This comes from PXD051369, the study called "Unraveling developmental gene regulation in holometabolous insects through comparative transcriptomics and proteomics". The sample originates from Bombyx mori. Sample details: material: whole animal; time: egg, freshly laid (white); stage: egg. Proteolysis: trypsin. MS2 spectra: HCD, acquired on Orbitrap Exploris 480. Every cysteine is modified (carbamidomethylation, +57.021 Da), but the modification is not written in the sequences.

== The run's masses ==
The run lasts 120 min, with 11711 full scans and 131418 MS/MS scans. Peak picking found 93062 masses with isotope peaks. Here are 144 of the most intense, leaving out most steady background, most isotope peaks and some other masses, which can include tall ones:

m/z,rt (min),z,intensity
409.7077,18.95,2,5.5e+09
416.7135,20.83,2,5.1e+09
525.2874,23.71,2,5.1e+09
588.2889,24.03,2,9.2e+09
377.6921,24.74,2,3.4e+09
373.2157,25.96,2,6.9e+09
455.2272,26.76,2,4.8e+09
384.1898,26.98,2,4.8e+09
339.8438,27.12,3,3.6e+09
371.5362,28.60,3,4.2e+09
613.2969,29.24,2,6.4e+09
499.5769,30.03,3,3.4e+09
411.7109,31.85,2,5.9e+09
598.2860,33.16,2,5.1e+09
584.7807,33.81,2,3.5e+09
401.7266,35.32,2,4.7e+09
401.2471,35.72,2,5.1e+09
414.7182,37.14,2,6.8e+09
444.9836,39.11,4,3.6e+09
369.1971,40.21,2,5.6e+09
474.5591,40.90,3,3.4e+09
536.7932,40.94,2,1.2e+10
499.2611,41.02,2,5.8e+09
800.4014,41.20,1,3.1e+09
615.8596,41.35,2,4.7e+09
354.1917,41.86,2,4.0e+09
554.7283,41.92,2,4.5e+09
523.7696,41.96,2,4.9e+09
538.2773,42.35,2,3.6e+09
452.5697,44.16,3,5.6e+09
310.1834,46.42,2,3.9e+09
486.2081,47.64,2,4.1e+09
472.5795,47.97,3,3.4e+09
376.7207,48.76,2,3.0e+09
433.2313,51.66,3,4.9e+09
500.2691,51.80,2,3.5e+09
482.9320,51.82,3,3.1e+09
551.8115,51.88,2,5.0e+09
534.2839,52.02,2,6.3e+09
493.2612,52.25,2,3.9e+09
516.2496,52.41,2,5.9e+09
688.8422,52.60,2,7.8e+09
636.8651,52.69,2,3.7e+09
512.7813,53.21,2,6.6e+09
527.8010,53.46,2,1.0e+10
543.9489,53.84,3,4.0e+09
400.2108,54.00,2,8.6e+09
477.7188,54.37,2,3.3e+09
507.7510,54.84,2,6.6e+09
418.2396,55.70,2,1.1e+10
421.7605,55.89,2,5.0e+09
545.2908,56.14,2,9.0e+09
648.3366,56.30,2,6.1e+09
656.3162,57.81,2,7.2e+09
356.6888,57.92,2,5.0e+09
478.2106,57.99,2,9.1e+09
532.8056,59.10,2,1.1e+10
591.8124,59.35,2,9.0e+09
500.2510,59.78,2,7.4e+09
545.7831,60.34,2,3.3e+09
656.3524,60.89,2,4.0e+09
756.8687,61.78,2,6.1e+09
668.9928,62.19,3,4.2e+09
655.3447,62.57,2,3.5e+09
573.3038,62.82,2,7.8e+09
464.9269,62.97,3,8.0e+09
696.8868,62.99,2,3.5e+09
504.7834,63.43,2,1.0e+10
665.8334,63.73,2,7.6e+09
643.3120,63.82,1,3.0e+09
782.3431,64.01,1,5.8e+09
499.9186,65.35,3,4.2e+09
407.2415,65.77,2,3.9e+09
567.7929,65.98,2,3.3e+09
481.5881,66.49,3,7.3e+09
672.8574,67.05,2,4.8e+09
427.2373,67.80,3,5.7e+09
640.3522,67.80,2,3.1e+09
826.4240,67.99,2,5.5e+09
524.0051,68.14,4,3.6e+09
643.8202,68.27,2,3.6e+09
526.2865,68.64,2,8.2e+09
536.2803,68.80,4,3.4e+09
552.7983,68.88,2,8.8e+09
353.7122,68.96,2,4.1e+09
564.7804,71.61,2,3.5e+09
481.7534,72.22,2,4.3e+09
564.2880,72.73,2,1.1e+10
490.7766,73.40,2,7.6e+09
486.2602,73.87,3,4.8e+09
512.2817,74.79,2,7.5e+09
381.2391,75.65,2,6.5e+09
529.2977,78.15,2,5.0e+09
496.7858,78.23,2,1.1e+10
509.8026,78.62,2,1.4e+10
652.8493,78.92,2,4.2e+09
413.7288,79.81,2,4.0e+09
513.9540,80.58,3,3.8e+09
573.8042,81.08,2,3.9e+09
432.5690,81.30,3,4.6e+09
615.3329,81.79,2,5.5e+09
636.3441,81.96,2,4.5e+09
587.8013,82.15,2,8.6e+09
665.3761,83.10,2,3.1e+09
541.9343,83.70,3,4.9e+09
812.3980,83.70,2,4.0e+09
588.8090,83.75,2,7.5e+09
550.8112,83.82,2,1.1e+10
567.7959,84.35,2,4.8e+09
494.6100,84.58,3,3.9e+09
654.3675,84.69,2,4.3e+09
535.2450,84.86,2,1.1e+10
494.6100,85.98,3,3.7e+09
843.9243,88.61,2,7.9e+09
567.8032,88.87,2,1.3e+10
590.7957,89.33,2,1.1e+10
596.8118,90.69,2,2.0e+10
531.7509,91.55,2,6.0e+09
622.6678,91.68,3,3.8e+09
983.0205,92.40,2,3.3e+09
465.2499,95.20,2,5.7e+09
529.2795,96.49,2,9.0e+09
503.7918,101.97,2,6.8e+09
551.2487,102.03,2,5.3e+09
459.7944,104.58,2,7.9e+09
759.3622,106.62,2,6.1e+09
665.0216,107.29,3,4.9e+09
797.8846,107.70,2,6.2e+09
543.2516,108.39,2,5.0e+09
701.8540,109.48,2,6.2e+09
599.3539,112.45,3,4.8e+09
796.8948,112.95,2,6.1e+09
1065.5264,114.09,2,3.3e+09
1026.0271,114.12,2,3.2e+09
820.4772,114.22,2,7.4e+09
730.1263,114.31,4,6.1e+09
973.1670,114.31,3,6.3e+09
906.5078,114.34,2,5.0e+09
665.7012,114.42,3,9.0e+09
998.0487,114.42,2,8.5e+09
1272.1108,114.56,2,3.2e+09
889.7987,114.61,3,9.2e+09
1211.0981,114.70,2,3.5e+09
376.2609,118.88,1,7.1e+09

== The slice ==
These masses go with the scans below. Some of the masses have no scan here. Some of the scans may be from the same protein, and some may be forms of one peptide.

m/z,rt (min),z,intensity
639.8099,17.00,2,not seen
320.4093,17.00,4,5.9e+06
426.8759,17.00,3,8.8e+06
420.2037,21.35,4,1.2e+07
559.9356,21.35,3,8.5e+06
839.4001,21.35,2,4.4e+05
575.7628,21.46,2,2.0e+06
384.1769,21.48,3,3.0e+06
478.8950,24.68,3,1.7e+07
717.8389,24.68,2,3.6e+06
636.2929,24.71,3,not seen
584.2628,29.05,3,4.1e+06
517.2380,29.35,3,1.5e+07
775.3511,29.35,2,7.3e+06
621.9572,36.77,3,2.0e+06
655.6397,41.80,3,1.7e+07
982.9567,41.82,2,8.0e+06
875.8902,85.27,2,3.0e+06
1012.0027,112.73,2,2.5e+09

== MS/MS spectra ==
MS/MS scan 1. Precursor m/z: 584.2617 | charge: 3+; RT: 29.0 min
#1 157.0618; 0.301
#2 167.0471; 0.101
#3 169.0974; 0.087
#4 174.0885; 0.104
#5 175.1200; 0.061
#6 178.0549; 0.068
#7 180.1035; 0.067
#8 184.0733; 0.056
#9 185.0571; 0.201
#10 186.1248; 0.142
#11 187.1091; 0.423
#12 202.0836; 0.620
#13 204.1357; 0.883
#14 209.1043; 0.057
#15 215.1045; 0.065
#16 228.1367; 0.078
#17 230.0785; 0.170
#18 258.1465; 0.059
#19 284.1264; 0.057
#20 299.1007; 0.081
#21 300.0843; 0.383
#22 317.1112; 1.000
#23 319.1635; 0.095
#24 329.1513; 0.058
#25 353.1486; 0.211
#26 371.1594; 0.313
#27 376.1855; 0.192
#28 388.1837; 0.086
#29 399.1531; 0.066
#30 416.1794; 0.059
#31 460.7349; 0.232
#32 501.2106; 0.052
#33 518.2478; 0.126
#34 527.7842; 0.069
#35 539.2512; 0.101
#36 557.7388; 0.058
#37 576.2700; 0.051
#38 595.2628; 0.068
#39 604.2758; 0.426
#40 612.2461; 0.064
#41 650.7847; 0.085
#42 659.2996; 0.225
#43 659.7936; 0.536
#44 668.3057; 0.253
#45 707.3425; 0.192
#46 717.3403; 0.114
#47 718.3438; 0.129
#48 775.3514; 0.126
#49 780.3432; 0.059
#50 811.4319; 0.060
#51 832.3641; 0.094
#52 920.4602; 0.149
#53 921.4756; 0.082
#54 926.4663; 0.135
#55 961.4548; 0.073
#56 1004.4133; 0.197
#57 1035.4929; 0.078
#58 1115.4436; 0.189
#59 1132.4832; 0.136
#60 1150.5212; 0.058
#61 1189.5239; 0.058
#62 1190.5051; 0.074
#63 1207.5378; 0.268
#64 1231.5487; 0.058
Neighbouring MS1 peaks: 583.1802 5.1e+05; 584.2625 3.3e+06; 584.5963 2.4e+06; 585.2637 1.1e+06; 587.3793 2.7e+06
Peptide: SNDVQGDDGRPAYGDGK (prob. 99%)
Protein: Low molecular mass lipoprotein 3 (LP3, Q00802)
Identified fragments: 317.1112 [b3] | 204.1357 [y2] | 202.0836 [b2] | 659.7936 [y13-NH3²⁺] | 604.2758 [y12²⁺] | 187.1091 [y2-NH3] | 300.0843 [b3-NH3] | 1207.5378 [y12] | 668.3057 [y13²⁺] | 460.7349 [y9²⁺] | 659.2996 [y13-H2O²⁺] | 185.0571 [b2-NH3] | 707.3425 [y7] | 376.1855 [y4] | 230.0785 [internal ND] | 920.4602 [y9] | 186.1248 [y2-H2O] | 775.3514 [y15²⁺] | 518.2478 [y10²⁺] | 174.0885 [a2] | 539.2512 [y5] | 319.1635 [y3] | 832.3641 [y16²⁺] | 169.0974 [internal PA] | 388.1837 [a4] | 299.1007 [b3-H2O] | 1035.4929 [y10] | 228.1367 [internal VQ] | 1190.5051 [y12-NH3] | 595.2628 [y12-H2O²⁺] | 399.1531 [b4-NH3] | 215.1045 [internal DV] | 416.1794 [b4] | 1150.5212 [y11] | 1189.5239 [y12-H2O] | 184.0733 [b2-H2O]

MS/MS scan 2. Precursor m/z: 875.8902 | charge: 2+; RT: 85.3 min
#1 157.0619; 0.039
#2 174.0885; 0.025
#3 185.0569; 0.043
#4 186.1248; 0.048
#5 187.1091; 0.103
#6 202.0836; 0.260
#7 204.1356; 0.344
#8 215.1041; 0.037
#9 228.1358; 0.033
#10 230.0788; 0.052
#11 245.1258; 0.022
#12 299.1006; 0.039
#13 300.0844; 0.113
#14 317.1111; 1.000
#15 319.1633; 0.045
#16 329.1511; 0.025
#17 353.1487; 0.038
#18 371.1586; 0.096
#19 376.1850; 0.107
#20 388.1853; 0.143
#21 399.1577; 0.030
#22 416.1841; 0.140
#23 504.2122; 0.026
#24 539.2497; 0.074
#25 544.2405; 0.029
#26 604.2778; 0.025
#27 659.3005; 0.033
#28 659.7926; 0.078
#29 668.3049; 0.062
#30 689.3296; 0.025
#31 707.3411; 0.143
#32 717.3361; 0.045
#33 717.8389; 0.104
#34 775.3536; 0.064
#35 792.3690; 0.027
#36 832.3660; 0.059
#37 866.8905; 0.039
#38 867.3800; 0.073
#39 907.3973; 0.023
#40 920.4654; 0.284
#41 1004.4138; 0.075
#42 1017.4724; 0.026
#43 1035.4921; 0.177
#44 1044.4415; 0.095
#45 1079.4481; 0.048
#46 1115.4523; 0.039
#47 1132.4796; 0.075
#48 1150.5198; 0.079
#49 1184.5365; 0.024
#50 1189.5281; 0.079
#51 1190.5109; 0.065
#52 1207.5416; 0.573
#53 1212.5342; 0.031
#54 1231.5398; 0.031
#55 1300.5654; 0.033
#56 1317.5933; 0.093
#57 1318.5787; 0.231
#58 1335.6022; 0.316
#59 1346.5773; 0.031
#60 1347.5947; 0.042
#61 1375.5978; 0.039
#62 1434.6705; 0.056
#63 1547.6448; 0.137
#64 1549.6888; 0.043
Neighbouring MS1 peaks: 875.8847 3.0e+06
Same neutral mass as scan 1, in a different charge state, but 56 min later. The peaks in common include that scan's y7, y9, y10, y11, y12, y12²⁺, y13²⁺ and y15²⁺.
Peptide: SNDVQGDDGRPAYGDGK (prob. 99%)
Protein: Low molecular mass lipoprotein 3 (LP3, Q00802)
Identified fragments: 317.1111 [b3] | 1207.5416 [y12] | 204.1356 [y2] | 1335.6022 [y13] | 920.4654 [y9] | 202.0836 [b2] | 1318.5787 [y13-NH3] | 1035.4921 [y10] | 707.3411 [y7] | 388.1853 [a4] | 416.1841 [b4] | 1547.6448 [b15] | 300.0844 [b3-NH3] | 376.1850 [y4] | 717.8389 [y14²⁺] | 187.1091 [y2-NH3] | 1044.4415 [b10] | 1317.5933 [y13-H2O] | 1150.5198 [y11] | 1189.5281 [y12-H2O] | 659.7926 [y13-NH3²⁺] | 539.2497 [y5] | 867.3800 [precursor-NH3²⁺] | 1190.5109 [y12-NH3] | 775.3536 [y15²⁺] | 668.3049 [y13²⁺] | 1434.6705 [y14] | 230.0788 [internal ND] | 186.1248 [y2-H2O] | 319.1633 [y3] | 1549.6888 [y15] | 185.0569 [b2-NH3] | 1347.5947 [a13] | 299.1006 [b3-H2O] | 1375.5978 [b13] | 866.8905 [precursor-H2O²⁺] | 215.1041 [internal DV] | 659.3005 [y13-H2O²⁺] | 228.1358 [internal VQ] | 1212.5342 [b12] | 399.1577 [b4-NH3] | 544.2405 [b5] | 504.2122 [internal PAYGD] | 1017.4724 [y10-H2O] | 689.3296 [y7-H2O] | 604.2778 [y12²⁺] | 174.0885 [a2] | 1184.5365 [a12]

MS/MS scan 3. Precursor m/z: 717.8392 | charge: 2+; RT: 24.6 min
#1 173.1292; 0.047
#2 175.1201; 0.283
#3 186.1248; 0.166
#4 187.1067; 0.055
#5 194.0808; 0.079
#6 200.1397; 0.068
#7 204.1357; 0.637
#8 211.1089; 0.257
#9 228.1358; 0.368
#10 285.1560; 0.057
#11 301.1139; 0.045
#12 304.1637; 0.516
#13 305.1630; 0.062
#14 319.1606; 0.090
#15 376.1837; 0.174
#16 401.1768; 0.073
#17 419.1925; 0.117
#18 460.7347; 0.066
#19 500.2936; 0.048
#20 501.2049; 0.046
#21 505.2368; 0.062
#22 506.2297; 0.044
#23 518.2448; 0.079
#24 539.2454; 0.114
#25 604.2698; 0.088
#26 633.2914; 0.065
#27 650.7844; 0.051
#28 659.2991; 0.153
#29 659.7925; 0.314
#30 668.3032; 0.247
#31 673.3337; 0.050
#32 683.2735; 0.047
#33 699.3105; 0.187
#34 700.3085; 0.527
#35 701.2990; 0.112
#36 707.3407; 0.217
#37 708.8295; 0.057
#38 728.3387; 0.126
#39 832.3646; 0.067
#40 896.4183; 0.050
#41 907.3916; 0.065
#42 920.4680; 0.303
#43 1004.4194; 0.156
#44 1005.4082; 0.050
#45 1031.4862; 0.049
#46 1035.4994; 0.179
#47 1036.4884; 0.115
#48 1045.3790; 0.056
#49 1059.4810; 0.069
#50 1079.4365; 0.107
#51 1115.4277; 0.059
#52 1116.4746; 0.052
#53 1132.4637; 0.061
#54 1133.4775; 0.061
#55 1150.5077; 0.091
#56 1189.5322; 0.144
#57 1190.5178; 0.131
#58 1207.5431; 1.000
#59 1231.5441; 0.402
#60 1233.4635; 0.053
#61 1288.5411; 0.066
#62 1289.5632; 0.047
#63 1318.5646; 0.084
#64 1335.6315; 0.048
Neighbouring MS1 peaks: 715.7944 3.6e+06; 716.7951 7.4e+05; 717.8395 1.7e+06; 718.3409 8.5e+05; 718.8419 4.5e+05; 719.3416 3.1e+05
Compared with scan 1, this peptide measures about 316.10 Da lighter. Recurring here: that scan's y9, y9²⁺, y10, y10²⁺, y11, y12, y12²⁺ and y13²⁺.
Peptide: VQGDDGRPAYGDGK (prob. 99%)
Protein: Low molecular mass lipoprotein 3 (LP3, Q00802)
Identified fragments: 1207.5431 [y12] | 204.1357 [y2] | 1231.5441 [b12] | 228.1358 [b2] | 659.7925 [y13-NH3²⁺] | 920.4680 [y9] | 211.1089 [b2-NH3] | 668.3032 [y13²⁺] | 707.3407 [y7] | 1035.4994 [y10] | 376.1837 [y4] | 186.1248 [y2-H2O] | 659.2991 [y13-H2O²⁺] | 1189.5322 [y12-H2O] | 1190.5178 [y12-NH3] | 728.3387 [b7] | 539.2454 [y5] | 1150.5077 [y11] | 319.1606 [y3] | 604.2698 [y12²⁺] | 1318.5646 [y13-NH3] | 518.2448 [y10²⁺] | 1059.4810 [b10] | 200.1397 [a2] | 460.7347 [y9²⁺] | 1288.5411 [b13] | 1133.4775 [y11-NH3] | 285.1560 [b3] | 708.8295 [precursor-H2O²⁺] | 187.1067 [y2-NH3] | 896.4183 [b9] | 301.1139 [internal QGD]

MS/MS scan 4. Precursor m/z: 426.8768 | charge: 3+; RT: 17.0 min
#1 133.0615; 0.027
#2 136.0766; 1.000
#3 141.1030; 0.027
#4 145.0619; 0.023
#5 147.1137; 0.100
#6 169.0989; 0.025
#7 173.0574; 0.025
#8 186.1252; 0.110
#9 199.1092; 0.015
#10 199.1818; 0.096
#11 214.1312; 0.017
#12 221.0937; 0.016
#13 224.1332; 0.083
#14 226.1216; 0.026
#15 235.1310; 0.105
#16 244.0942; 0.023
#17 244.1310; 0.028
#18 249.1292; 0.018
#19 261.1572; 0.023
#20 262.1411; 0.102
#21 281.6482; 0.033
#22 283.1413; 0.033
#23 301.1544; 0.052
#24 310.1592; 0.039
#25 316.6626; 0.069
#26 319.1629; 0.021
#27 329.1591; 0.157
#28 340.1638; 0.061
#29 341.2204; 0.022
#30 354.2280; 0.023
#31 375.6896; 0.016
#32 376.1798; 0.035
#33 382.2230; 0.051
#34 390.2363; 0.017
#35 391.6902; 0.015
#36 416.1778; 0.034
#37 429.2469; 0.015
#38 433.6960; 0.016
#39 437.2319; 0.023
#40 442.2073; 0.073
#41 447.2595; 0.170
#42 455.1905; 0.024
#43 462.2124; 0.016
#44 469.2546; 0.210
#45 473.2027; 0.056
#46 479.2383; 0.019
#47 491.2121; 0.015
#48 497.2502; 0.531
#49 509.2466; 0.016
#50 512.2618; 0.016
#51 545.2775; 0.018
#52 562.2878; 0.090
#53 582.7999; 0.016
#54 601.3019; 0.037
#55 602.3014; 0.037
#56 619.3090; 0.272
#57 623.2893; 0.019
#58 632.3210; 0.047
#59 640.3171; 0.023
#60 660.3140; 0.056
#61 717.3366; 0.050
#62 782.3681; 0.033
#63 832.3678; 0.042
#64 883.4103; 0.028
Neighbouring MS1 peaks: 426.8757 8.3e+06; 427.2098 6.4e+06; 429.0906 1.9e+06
Peptide: DGRPAYGDGKDK (prob. 99%)
Protein: Low molecular mass lipoprotein 3 (LP3, Q00802)
Identified fragments: 136.0766 [Imm-Y] | 497.2502 [b5] | 619.3090 [y6] | 469.2546 [a5] | 447.2595 [y4] | 329.1591 [b3] | 186.1252 [internal GK] | 262.1411 [y2] | 147.1137 [y1] | 562.2878 [y5] | 224.1332 [y4²⁺] | 660.3140 [b6] | 301.1544 [y6-H2O²⁺] | 382.2230 [internal GRPA] | 717.3366 [b7] | 632.3210 [a6] | 832.3678 [b8] | 310.1592 [y6²⁺] | 601.3019 [y6-H2O] | 416.1778 [internal DGKD] | 782.3681 [y7] | 281.6482 [y5²⁺] | 244.1310 [y2-H2O] | 141.1030 [internal PA-CO] | 173.0574 [b2] | 169.0989 [internal PA] | 145.0619 [a2] | 479.2383 [b5-H2O] | 249.1292 [b5²⁺] | 545.2775 [y10-NH3²⁺] | 214.1312 [internal GR] | 390.2363 [y3] | 221.0937 [internal YG] | 509.2466 [b10²⁺] | 429.2469 [y4-H2O] | 391.6902 [y7²⁺]

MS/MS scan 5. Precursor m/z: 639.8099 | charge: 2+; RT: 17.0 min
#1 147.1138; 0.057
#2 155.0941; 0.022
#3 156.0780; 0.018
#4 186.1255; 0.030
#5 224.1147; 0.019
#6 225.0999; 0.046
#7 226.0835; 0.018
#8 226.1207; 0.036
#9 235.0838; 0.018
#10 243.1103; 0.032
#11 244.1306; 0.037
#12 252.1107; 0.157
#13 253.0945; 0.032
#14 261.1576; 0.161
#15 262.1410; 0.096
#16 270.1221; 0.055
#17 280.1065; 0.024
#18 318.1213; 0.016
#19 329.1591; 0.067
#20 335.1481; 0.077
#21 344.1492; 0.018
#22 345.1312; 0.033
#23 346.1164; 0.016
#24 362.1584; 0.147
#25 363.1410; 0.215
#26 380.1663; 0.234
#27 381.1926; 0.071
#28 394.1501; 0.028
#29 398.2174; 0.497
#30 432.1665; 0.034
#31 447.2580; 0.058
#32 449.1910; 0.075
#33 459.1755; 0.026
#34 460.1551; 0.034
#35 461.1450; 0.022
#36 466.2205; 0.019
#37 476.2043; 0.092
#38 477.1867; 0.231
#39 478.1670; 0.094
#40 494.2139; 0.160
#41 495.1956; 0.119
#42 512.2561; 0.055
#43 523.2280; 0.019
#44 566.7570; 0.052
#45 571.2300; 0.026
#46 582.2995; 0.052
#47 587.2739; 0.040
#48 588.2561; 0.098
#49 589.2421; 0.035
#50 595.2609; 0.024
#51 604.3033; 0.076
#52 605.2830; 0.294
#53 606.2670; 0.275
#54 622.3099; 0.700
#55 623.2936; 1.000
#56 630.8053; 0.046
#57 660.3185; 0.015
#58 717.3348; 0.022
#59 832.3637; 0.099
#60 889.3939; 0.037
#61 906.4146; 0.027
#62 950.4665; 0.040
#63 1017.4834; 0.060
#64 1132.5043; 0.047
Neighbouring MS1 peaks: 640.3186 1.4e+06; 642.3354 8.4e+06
The same neutral mass as scan 4, at another charge and at about the same time. Recurring here: scan 4's b3, b6, b7, b8, y1, y2 and y4.
Peptide: DGRPAYGDGKDK (prob. 90%)
Protein: Low molecular mass lipoprotein 3 (LP3, Q00802)
Identified fragments: 832.3637 [b8] | 262.1410 [y2] | 329.1591 [b3] | 1017.4834 [b10] | 447.2580 [y4] | 147.1138 [y1] | 566.7570 [b11²⁺] | 582.2995 [y11²⁺] | 1132.5043 [b11] | 630.8053 [precursor-H2O²⁺] | 950.4665 [y9] | 244.1306 [y2-H2O] | 889.3939 [b9] | 717.3348 [b7] | 660.3185 [b6]

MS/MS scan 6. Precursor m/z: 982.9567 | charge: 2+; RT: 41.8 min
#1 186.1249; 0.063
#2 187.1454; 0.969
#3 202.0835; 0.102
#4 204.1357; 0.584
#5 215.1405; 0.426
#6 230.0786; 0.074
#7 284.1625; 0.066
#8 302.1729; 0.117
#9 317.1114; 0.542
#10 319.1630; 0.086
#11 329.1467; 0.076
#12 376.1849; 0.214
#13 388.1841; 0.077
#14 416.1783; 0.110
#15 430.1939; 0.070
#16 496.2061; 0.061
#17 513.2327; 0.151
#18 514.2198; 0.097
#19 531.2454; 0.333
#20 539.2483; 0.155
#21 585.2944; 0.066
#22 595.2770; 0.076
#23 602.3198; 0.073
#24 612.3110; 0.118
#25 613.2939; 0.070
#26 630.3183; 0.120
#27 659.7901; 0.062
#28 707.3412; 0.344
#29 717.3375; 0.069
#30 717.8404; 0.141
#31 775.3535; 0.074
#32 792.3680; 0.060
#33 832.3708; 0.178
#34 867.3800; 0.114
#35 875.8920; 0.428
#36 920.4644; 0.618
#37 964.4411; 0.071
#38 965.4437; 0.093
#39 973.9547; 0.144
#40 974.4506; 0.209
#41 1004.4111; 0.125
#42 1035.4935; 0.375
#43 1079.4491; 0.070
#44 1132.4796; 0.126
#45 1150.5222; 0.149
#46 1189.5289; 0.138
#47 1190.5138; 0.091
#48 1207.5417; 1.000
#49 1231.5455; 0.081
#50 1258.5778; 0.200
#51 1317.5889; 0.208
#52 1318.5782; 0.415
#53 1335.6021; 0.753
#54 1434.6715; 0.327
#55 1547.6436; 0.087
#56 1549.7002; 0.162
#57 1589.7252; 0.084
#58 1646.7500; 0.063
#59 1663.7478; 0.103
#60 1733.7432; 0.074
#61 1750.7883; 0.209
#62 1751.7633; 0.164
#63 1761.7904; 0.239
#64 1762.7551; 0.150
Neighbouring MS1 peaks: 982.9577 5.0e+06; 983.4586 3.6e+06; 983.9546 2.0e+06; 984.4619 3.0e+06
Against scan 2, this peptide measures about 214.13 Da heavier. The peaks in common include that scan's y10, y11, y12, y13, y14, y14²⁺, y15 and y15²⁺. Shifted by that mass: scan 2's b3 to 531.2454 (b5 here), b4 to 630.3183 (b6 here), b10 to 1258.5778 (b12 here), b13 to 1589.7252 (b15 here), b15 to 1761.7904 (b17 here).
Peptide: TLSNDVQGDDGRPAYGDGK (prob. 99%)
Protein: Low molecular mass lipoprotein 3 (LP3, Q00802)
Identified fragments: 1207.5417 [y12] | 187.1454 [a2] | 1335.6021 [y13] | 920.4644 [y9] | 204.1357 [y2] | 317.1114 [internal SND] | 875.8920 [y17²⁺] | 215.1405 [b2] | 1318.5782 [y13-NH3] | 1035.4935 [y10] | 707.3412 [y7] | 531.2454 [b5] | 1434.6715 [y14] | 1761.7904 [b17] | 376.1849 [y4] | 974.4506 [precursor-NH3²⁺] | 1750.7883 [y17] | 1317.5889 [y13-H2O] | 1258.5778 [b12] | 832.3708 [y16²⁺] | 1549.7002 [y15] | 539.2483 [y5] | 513.2327 [b5-H2O] | 1150.5222 [y11] | 973.9547 [precursor-H2O²⁺] | 717.8404 [y14²⁺] | 1189.5289 [y12-H2O] | 630.3183 [b6] | 302.1729 [b3] | 867.3800 [y17-NH3²⁺] | 416.1783 [internal SNDV] | 1663.7478 [y16] | 202.0835 [internal SN] | 514.2198 [b5-NH3] | 1190.5138 [y12-NH3] | 319.1630 [y3] | 1589.7252 [b15] | 329.1467 [internal NDV] | 230.0786 [internal ND] | 1733.7432 [y17-NH3] | 775.3535 [y15²⁺] | 602.3198 [a6] | 430.1939 [internal LSND] | 284.1625 [b3-H2O] | 186.1249 [y2-H2O] | 1646.7500 [b16] | 659.7901 [y13-NH3²⁺]

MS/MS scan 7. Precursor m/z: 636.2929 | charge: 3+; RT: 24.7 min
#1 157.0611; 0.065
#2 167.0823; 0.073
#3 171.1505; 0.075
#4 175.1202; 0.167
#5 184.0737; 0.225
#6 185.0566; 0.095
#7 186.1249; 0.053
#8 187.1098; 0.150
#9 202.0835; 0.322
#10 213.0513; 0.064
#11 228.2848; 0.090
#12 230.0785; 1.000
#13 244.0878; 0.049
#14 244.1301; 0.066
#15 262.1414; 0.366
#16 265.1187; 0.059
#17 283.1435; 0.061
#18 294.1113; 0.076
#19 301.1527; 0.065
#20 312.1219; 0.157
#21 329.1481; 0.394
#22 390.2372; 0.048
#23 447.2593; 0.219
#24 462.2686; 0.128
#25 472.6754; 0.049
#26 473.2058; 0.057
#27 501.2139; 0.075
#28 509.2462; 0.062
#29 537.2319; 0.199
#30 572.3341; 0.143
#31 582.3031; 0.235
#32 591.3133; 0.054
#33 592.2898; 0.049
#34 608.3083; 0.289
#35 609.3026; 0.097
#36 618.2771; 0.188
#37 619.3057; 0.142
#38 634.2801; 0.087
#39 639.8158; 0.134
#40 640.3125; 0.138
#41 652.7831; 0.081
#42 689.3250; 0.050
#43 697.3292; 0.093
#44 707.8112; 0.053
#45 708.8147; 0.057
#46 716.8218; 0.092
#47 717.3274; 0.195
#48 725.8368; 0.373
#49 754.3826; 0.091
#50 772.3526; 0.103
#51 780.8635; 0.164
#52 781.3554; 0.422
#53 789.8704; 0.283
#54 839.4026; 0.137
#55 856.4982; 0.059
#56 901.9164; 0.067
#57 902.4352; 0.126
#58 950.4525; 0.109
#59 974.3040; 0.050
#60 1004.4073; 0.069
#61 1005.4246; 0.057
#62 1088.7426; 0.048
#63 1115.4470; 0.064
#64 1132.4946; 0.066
Against scan 4, the neutral mass is about 628.25 Da heavier. Shared peaks include that scan's y2, y3, y4 and y6.
Peptide: NDVQGDDGRPAYGDGKDK (prob. 99%)
Protein: Low molecular mass lipoprotein 3 (LP3, Q00802)
Identified fragments: 230.0785 [b2] | 781.3554 [y15-NH3²⁺] | 329.1481 [b3] | 725.8368 [y14²⁺] | 262.1414 [y2] | 202.0835 [a2] | 789.8704 [y15²⁺] | 582.3031 [y11²⁺] | 447.2593 [y4] | 717.3274 [y14-NH3²⁺] | 780.8635 [y15-H2O²⁺] | 312.1219 [b3-NH3] | 187.1098 [y3-NH3²⁺] | 619.3057 [y6] | 640.3125 [y12²⁺ iso1] | 839.4026 [y16²⁺] | 639.8158 [y12²⁺] | 697.3292 [y13²⁺] | 244.1301 [y2-H2O] | 301.1527 [a3] | 213.0513 [b2-NH3] | 186.1249 [internal GK] | 390.2372 [y3]

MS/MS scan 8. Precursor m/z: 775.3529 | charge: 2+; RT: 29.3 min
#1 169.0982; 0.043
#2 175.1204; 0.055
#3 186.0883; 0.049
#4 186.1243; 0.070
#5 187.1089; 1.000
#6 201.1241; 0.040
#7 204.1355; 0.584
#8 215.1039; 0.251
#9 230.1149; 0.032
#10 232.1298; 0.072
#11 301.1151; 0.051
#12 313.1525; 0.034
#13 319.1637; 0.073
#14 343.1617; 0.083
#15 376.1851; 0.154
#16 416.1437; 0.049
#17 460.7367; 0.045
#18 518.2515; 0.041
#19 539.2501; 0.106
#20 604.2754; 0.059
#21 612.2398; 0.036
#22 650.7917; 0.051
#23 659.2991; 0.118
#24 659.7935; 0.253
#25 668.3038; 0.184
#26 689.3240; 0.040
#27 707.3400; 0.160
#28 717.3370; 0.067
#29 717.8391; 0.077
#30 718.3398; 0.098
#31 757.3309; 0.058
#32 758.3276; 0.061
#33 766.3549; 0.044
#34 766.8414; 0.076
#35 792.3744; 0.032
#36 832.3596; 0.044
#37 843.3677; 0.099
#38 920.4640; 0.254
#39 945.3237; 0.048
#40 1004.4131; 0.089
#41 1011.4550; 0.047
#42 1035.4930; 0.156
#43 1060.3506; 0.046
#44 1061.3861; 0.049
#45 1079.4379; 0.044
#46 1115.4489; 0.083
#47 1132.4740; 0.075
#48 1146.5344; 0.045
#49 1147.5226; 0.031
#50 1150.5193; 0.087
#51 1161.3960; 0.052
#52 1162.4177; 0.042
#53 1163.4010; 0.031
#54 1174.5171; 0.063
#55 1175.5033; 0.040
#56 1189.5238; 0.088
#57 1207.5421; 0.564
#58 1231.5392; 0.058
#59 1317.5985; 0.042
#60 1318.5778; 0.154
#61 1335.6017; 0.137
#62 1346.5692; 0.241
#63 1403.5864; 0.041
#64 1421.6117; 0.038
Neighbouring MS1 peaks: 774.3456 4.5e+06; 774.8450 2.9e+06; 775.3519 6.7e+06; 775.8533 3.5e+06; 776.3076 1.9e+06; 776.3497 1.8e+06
Against scan 3, this peptide measures about 115.03 Da heavier. The peaks in common include that scan's y9, y9²⁺, y10, y10²⁺, y11, y12, y12²⁺ and y13²⁺. Moved by the same mass: scan 3's b2 to 343.1617 (b3 here), b7 to 843.3677 (b8 here), b9 to 1011.4550 (b10 here), b10 to 1174.5171 (b11 here), b12 to 1346.5692 (b13 here).
Peptide: DVQGDDGRPAYGDGK (prob. 99%)
Protein: Low molecular mass lipoprotein 3 (LP3, Q00802)
Identified fragments: 187.1089 [a2] | 204.1355 [y2] | 1207.5421 [y12] | 920.4640 [y9] | 659.7935 [y13-NH3²⁺] | 215.1039 [b2] | 1346.5692 [b13] | 668.3038 [y13²⁺] | 707.3400 [y7] | 1035.4930 [y10] | 1318.5778 [y13-NH3] | 376.1851 [y4] | 1335.6017 [y13] | 659.2991 [y13-H2O²⁺] | 539.2501 [y5] | 843.3677 [b8] | 718.3398 [y14²⁺ iso1] | 1189.5238 [y12-H2O] | 1150.5193 [y11] | 343.1617 [b3] | 717.8391 [y14²⁺] | 766.8414 [precursor-NH3²⁺] | 319.1637 [y3] | 186.1243 [y2-H2O] | 1174.5171 [b11] | 604.2754 [y12²⁺] | 1231.5392 [b12] | 301.1151 [internal QGD] | 416.1437 [internal QGDD] | 186.0883 [internal QG] | 1011.4550 [b10] | 460.7367 [y9²⁺] | 169.0982 [internal PA] | 1317.5985 [y13-H2O] | 518.2515 [y10²⁺] | 1403.5864 [b14] | 689.3240 [y7-H2O]

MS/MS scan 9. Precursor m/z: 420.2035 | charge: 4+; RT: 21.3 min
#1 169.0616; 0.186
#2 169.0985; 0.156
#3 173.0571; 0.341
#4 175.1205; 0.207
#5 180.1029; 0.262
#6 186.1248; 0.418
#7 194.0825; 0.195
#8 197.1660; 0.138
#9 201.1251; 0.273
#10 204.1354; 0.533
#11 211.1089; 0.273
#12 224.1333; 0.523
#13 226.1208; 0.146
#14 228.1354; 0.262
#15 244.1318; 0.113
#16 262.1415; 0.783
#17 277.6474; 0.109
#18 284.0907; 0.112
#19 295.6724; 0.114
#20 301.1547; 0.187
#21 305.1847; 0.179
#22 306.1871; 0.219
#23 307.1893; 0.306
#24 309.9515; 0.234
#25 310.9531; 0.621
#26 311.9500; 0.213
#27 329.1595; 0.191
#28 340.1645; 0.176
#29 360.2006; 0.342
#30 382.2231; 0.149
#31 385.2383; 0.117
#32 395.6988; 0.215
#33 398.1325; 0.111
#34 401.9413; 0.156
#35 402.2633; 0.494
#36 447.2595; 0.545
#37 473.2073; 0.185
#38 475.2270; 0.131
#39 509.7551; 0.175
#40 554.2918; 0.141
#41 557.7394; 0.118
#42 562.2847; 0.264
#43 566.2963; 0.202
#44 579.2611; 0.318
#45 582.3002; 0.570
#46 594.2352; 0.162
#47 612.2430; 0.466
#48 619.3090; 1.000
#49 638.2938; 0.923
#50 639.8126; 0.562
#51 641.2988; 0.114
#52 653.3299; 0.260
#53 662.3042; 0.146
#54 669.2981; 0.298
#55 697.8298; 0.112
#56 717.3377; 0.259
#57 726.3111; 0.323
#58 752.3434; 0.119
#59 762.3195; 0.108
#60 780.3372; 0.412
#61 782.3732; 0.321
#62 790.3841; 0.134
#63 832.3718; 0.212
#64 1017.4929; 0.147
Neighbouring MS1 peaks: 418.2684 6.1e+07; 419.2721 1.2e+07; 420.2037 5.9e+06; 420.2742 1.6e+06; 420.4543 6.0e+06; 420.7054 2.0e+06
Against scan 7, this peptide measures about 229.07 Da lighter. The peaks in common include scan 7's y2, y4, y6, y11²⁺ and y12²⁺.
Peptide: VQGDDGRPAYGDGKDK (prob. 99%)
Protein: Low molecular mass lipoprotein 3 (LP3, Q00802)
Identified fragments: 619.3090 [y6] | 262.1415 [y2] | 582.3002 [y11²⁺] | 639.8126 [y12²⁺] | 447.2595 [y4] | 224.1333 [y4²⁺] | 782.3732 [y7] | 211.1089 [b2-NH3] | 562.2847 [y5] | 228.1354 [b2] | 329.1595 [internal DGR] | 301.1547 [y6-H2O²⁺] | 382.2231 [internal GRPA] | 244.1318 [y2-H2O]

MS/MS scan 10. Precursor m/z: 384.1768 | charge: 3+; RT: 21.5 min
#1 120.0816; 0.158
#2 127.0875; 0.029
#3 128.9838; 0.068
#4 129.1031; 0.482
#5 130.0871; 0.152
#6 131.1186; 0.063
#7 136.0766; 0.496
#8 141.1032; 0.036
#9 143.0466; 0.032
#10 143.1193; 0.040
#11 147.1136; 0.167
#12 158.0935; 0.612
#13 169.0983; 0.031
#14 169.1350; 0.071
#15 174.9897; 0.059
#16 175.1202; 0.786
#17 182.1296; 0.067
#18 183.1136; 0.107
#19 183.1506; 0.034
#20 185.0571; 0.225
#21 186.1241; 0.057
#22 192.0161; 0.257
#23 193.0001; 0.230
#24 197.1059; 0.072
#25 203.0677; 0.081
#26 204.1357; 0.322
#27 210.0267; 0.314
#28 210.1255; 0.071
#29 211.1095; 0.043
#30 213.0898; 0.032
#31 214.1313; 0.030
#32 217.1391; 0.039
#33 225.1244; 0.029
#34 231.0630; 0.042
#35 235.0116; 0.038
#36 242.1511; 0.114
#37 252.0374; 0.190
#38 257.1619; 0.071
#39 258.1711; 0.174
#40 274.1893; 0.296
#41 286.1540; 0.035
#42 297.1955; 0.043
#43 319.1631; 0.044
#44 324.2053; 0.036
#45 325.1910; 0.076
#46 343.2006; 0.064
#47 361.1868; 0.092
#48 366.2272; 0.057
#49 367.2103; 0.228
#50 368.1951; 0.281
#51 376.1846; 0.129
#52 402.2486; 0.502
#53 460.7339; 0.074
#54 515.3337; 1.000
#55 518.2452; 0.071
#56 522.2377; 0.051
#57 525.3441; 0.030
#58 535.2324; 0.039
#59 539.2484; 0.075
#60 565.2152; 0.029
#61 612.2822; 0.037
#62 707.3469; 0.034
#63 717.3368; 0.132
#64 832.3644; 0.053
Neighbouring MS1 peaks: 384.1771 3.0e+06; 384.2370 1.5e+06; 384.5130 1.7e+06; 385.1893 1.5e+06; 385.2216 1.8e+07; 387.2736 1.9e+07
Against scan 3, this peptide measures about 284.16 Da lighter. Recurring here: that scan's y2, y3, y4, y5, y7, y9²⁺ and y10²⁺.
Peptide: DDGRPAYGDGK (prob. 99%)
Protein: Low molecular mass lipoprotein 3 (LP3, Q00802)
Identified fragments: 136.0766 [Imm-Y] | 129.1031 [y1-H2O] | 204.1357 [y2] | 147.1136 [y1] | 130.0871 [y1-NH3] | 376.1846 [y4] | 203.0677 [a2] | 539.2484 [y5] | 460.7339 [y9²⁺] | 518.2452 [y10²⁺] | 186.1241 [y2-H2O] | 832.3644 [b8] | 319.1631 [y3] | 231.0630 [b2] | 612.2822 [b6] | 707.3469 [y7]

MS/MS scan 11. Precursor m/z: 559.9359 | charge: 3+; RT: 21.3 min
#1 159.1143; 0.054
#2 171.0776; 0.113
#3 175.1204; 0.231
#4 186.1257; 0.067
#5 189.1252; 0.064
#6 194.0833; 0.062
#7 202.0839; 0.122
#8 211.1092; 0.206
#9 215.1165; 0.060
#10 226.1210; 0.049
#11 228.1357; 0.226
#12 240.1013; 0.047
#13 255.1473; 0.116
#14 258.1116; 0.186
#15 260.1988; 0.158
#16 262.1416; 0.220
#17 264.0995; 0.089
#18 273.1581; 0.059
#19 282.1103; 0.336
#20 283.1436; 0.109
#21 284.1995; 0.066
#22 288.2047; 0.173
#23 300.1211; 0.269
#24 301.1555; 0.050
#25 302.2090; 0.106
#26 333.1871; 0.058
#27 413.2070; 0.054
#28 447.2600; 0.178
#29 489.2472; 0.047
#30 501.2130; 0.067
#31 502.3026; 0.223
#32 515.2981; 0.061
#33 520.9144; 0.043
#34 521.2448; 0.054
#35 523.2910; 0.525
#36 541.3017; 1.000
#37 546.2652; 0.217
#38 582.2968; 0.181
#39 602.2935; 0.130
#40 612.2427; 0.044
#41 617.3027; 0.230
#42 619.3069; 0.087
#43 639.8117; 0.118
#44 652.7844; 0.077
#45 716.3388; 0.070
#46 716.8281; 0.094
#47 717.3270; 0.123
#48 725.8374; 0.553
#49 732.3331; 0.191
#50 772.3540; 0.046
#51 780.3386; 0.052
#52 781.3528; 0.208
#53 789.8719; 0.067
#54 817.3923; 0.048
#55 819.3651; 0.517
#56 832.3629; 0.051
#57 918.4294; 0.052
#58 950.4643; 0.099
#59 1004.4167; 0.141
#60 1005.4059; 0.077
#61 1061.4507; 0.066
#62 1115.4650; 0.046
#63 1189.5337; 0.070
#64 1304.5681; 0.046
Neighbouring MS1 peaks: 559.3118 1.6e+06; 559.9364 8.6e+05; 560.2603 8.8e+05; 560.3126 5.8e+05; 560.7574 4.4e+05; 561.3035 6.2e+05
Same neutral mass as scan 9, at another charge and at about the same time. Shared peaks include that scan's b2, y2, y4, y6, y11²⁺ and y12²⁺.
Peptide: VQGDDGRPAYGDGKDK (prob. 99%)
Protein: Low molecular mass lipoprotein 3 (LP3, Q00802)
Identified fragments: 725.8374 [y14²⁺] | 228.1357 [b2] | 262.1416 [y2] | 781.3528 [y15-NH3²⁺] | 211.1092 [b2-NH3] | 582.2968 [y11²⁺] | 447.2600 [y4] | 717.3270 [y14-NH3²⁺] | 639.8117 [y12²⁺] | 950.4643 [y9] | 716.8281 [y14-H2O²⁺] | 619.3069 [y6] | 789.8719 [y15²⁺] | 521.2448 [b10-H2O²⁺] | 301.1555 [y6-H2O²⁺]

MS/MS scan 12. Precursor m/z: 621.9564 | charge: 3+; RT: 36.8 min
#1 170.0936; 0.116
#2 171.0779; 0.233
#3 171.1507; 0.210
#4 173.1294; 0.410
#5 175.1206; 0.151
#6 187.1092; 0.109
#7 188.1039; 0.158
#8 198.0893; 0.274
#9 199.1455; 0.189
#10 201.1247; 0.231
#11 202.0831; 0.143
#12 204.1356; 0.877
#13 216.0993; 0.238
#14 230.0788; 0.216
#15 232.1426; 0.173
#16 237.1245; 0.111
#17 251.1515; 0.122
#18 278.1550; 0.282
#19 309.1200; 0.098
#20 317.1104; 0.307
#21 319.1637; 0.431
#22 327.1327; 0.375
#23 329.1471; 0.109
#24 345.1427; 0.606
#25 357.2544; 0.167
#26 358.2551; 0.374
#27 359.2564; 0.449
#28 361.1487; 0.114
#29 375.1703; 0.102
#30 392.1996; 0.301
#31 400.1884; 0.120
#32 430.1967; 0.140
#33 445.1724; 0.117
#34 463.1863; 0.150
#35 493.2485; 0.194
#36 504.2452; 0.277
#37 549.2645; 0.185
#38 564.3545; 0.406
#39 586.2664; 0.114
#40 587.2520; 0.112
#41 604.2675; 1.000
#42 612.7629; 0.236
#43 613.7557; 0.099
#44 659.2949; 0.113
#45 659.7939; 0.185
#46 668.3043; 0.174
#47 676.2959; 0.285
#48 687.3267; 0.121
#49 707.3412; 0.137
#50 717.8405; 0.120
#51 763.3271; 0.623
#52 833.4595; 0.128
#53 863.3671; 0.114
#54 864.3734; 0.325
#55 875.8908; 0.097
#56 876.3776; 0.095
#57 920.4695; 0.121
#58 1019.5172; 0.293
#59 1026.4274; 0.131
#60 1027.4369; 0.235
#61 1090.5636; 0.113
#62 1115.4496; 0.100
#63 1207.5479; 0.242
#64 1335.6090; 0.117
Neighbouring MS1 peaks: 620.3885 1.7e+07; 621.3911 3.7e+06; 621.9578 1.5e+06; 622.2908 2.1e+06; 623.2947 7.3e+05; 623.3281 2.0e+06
Against scan 6, the neutral mass is about 101.05 Da lighter. Shared peaks include scan 6's y2, y3, y7, y9, y12, y13, y14²⁺ and y17²⁺. Shifted by that mass: scan 6's b3 to 201.1247 (b2 here), b5 to 430.1967 (b4 here).
Peptide: LSNDVQGDDGRPAYGDGK (prob. 99%)
Protein: Low molecular mass lipoprotein 3 (LP3, Q00802)
Identified fragments: 204.1356 [y2] | 319.1637 [y3] | 173.1294 [a2] | 317.1104 [internal SND] | 1207.5479 [y12] | 201.1247 [b2] | 230.0788 [internal GDG] | 659.7939 [y13-NH3²⁺] | 668.3043 [y13²⁺] | 430.1967 [b4] | 707.3412 [y7] | 920.4695 [y9] | 717.8405 [y14²⁺] | 400.1884 [internal DVQG] | 1335.6090 [y13] | 659.2949 [y13-H2O²⁺] | 187.1092 [y2-NH3] | 329.1471 [internal NDV] | 875.8908 [y17²⁺]

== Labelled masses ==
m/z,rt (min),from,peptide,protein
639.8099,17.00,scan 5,DGRPAYGDGKDK,LP3
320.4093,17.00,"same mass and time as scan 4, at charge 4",DGRPAYGDGKDK,LP3
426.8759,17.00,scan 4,DGRPAYGDGKDK,LP3
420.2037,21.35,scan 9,VQGDDGRPAYGDGKDK,LP3
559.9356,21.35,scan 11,VQGDDGRPAYGDGKDK,LP3
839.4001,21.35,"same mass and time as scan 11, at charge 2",VQGDDGRPAYGDGKDK,LP3
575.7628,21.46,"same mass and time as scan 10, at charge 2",DDGRPAYGDGK,LP3
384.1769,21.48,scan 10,DDGRPAYGDGK,LP3
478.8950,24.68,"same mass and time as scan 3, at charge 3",VQGDDGRPAYGDGK,LP3
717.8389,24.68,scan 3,VQGDDGRPAYGDGK,LP3
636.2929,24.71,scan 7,NDVQGDDGRPAYGDGKDK,LP3
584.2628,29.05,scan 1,SNDVQGDDGRPAYGDGK,LP3
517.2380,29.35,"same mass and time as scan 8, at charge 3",DVQGDDGRPAYGDGK,LP3
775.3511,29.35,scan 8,DVQGDDGRPAYGDGK,LP3
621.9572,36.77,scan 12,LSNDVQGDDGRPAYGDGK,LP3
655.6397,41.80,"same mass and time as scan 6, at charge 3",TLSNDVQGDDGRPAYGDGK,LP3
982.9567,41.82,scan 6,TLSNDVQGDDGRPAYGDGK,LP3
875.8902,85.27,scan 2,SNDVQGDDGRPAYGDGK,LP3
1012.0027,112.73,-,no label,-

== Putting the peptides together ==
- Scans 1, 2, 3, 4, 5, 6, 7, 8, 9, 10, 11 and 12: 9 peptides of Low molecular mass lipoprotein 3 (LP3, Q00802). These scans cover residues 119-139 of its 256 residues.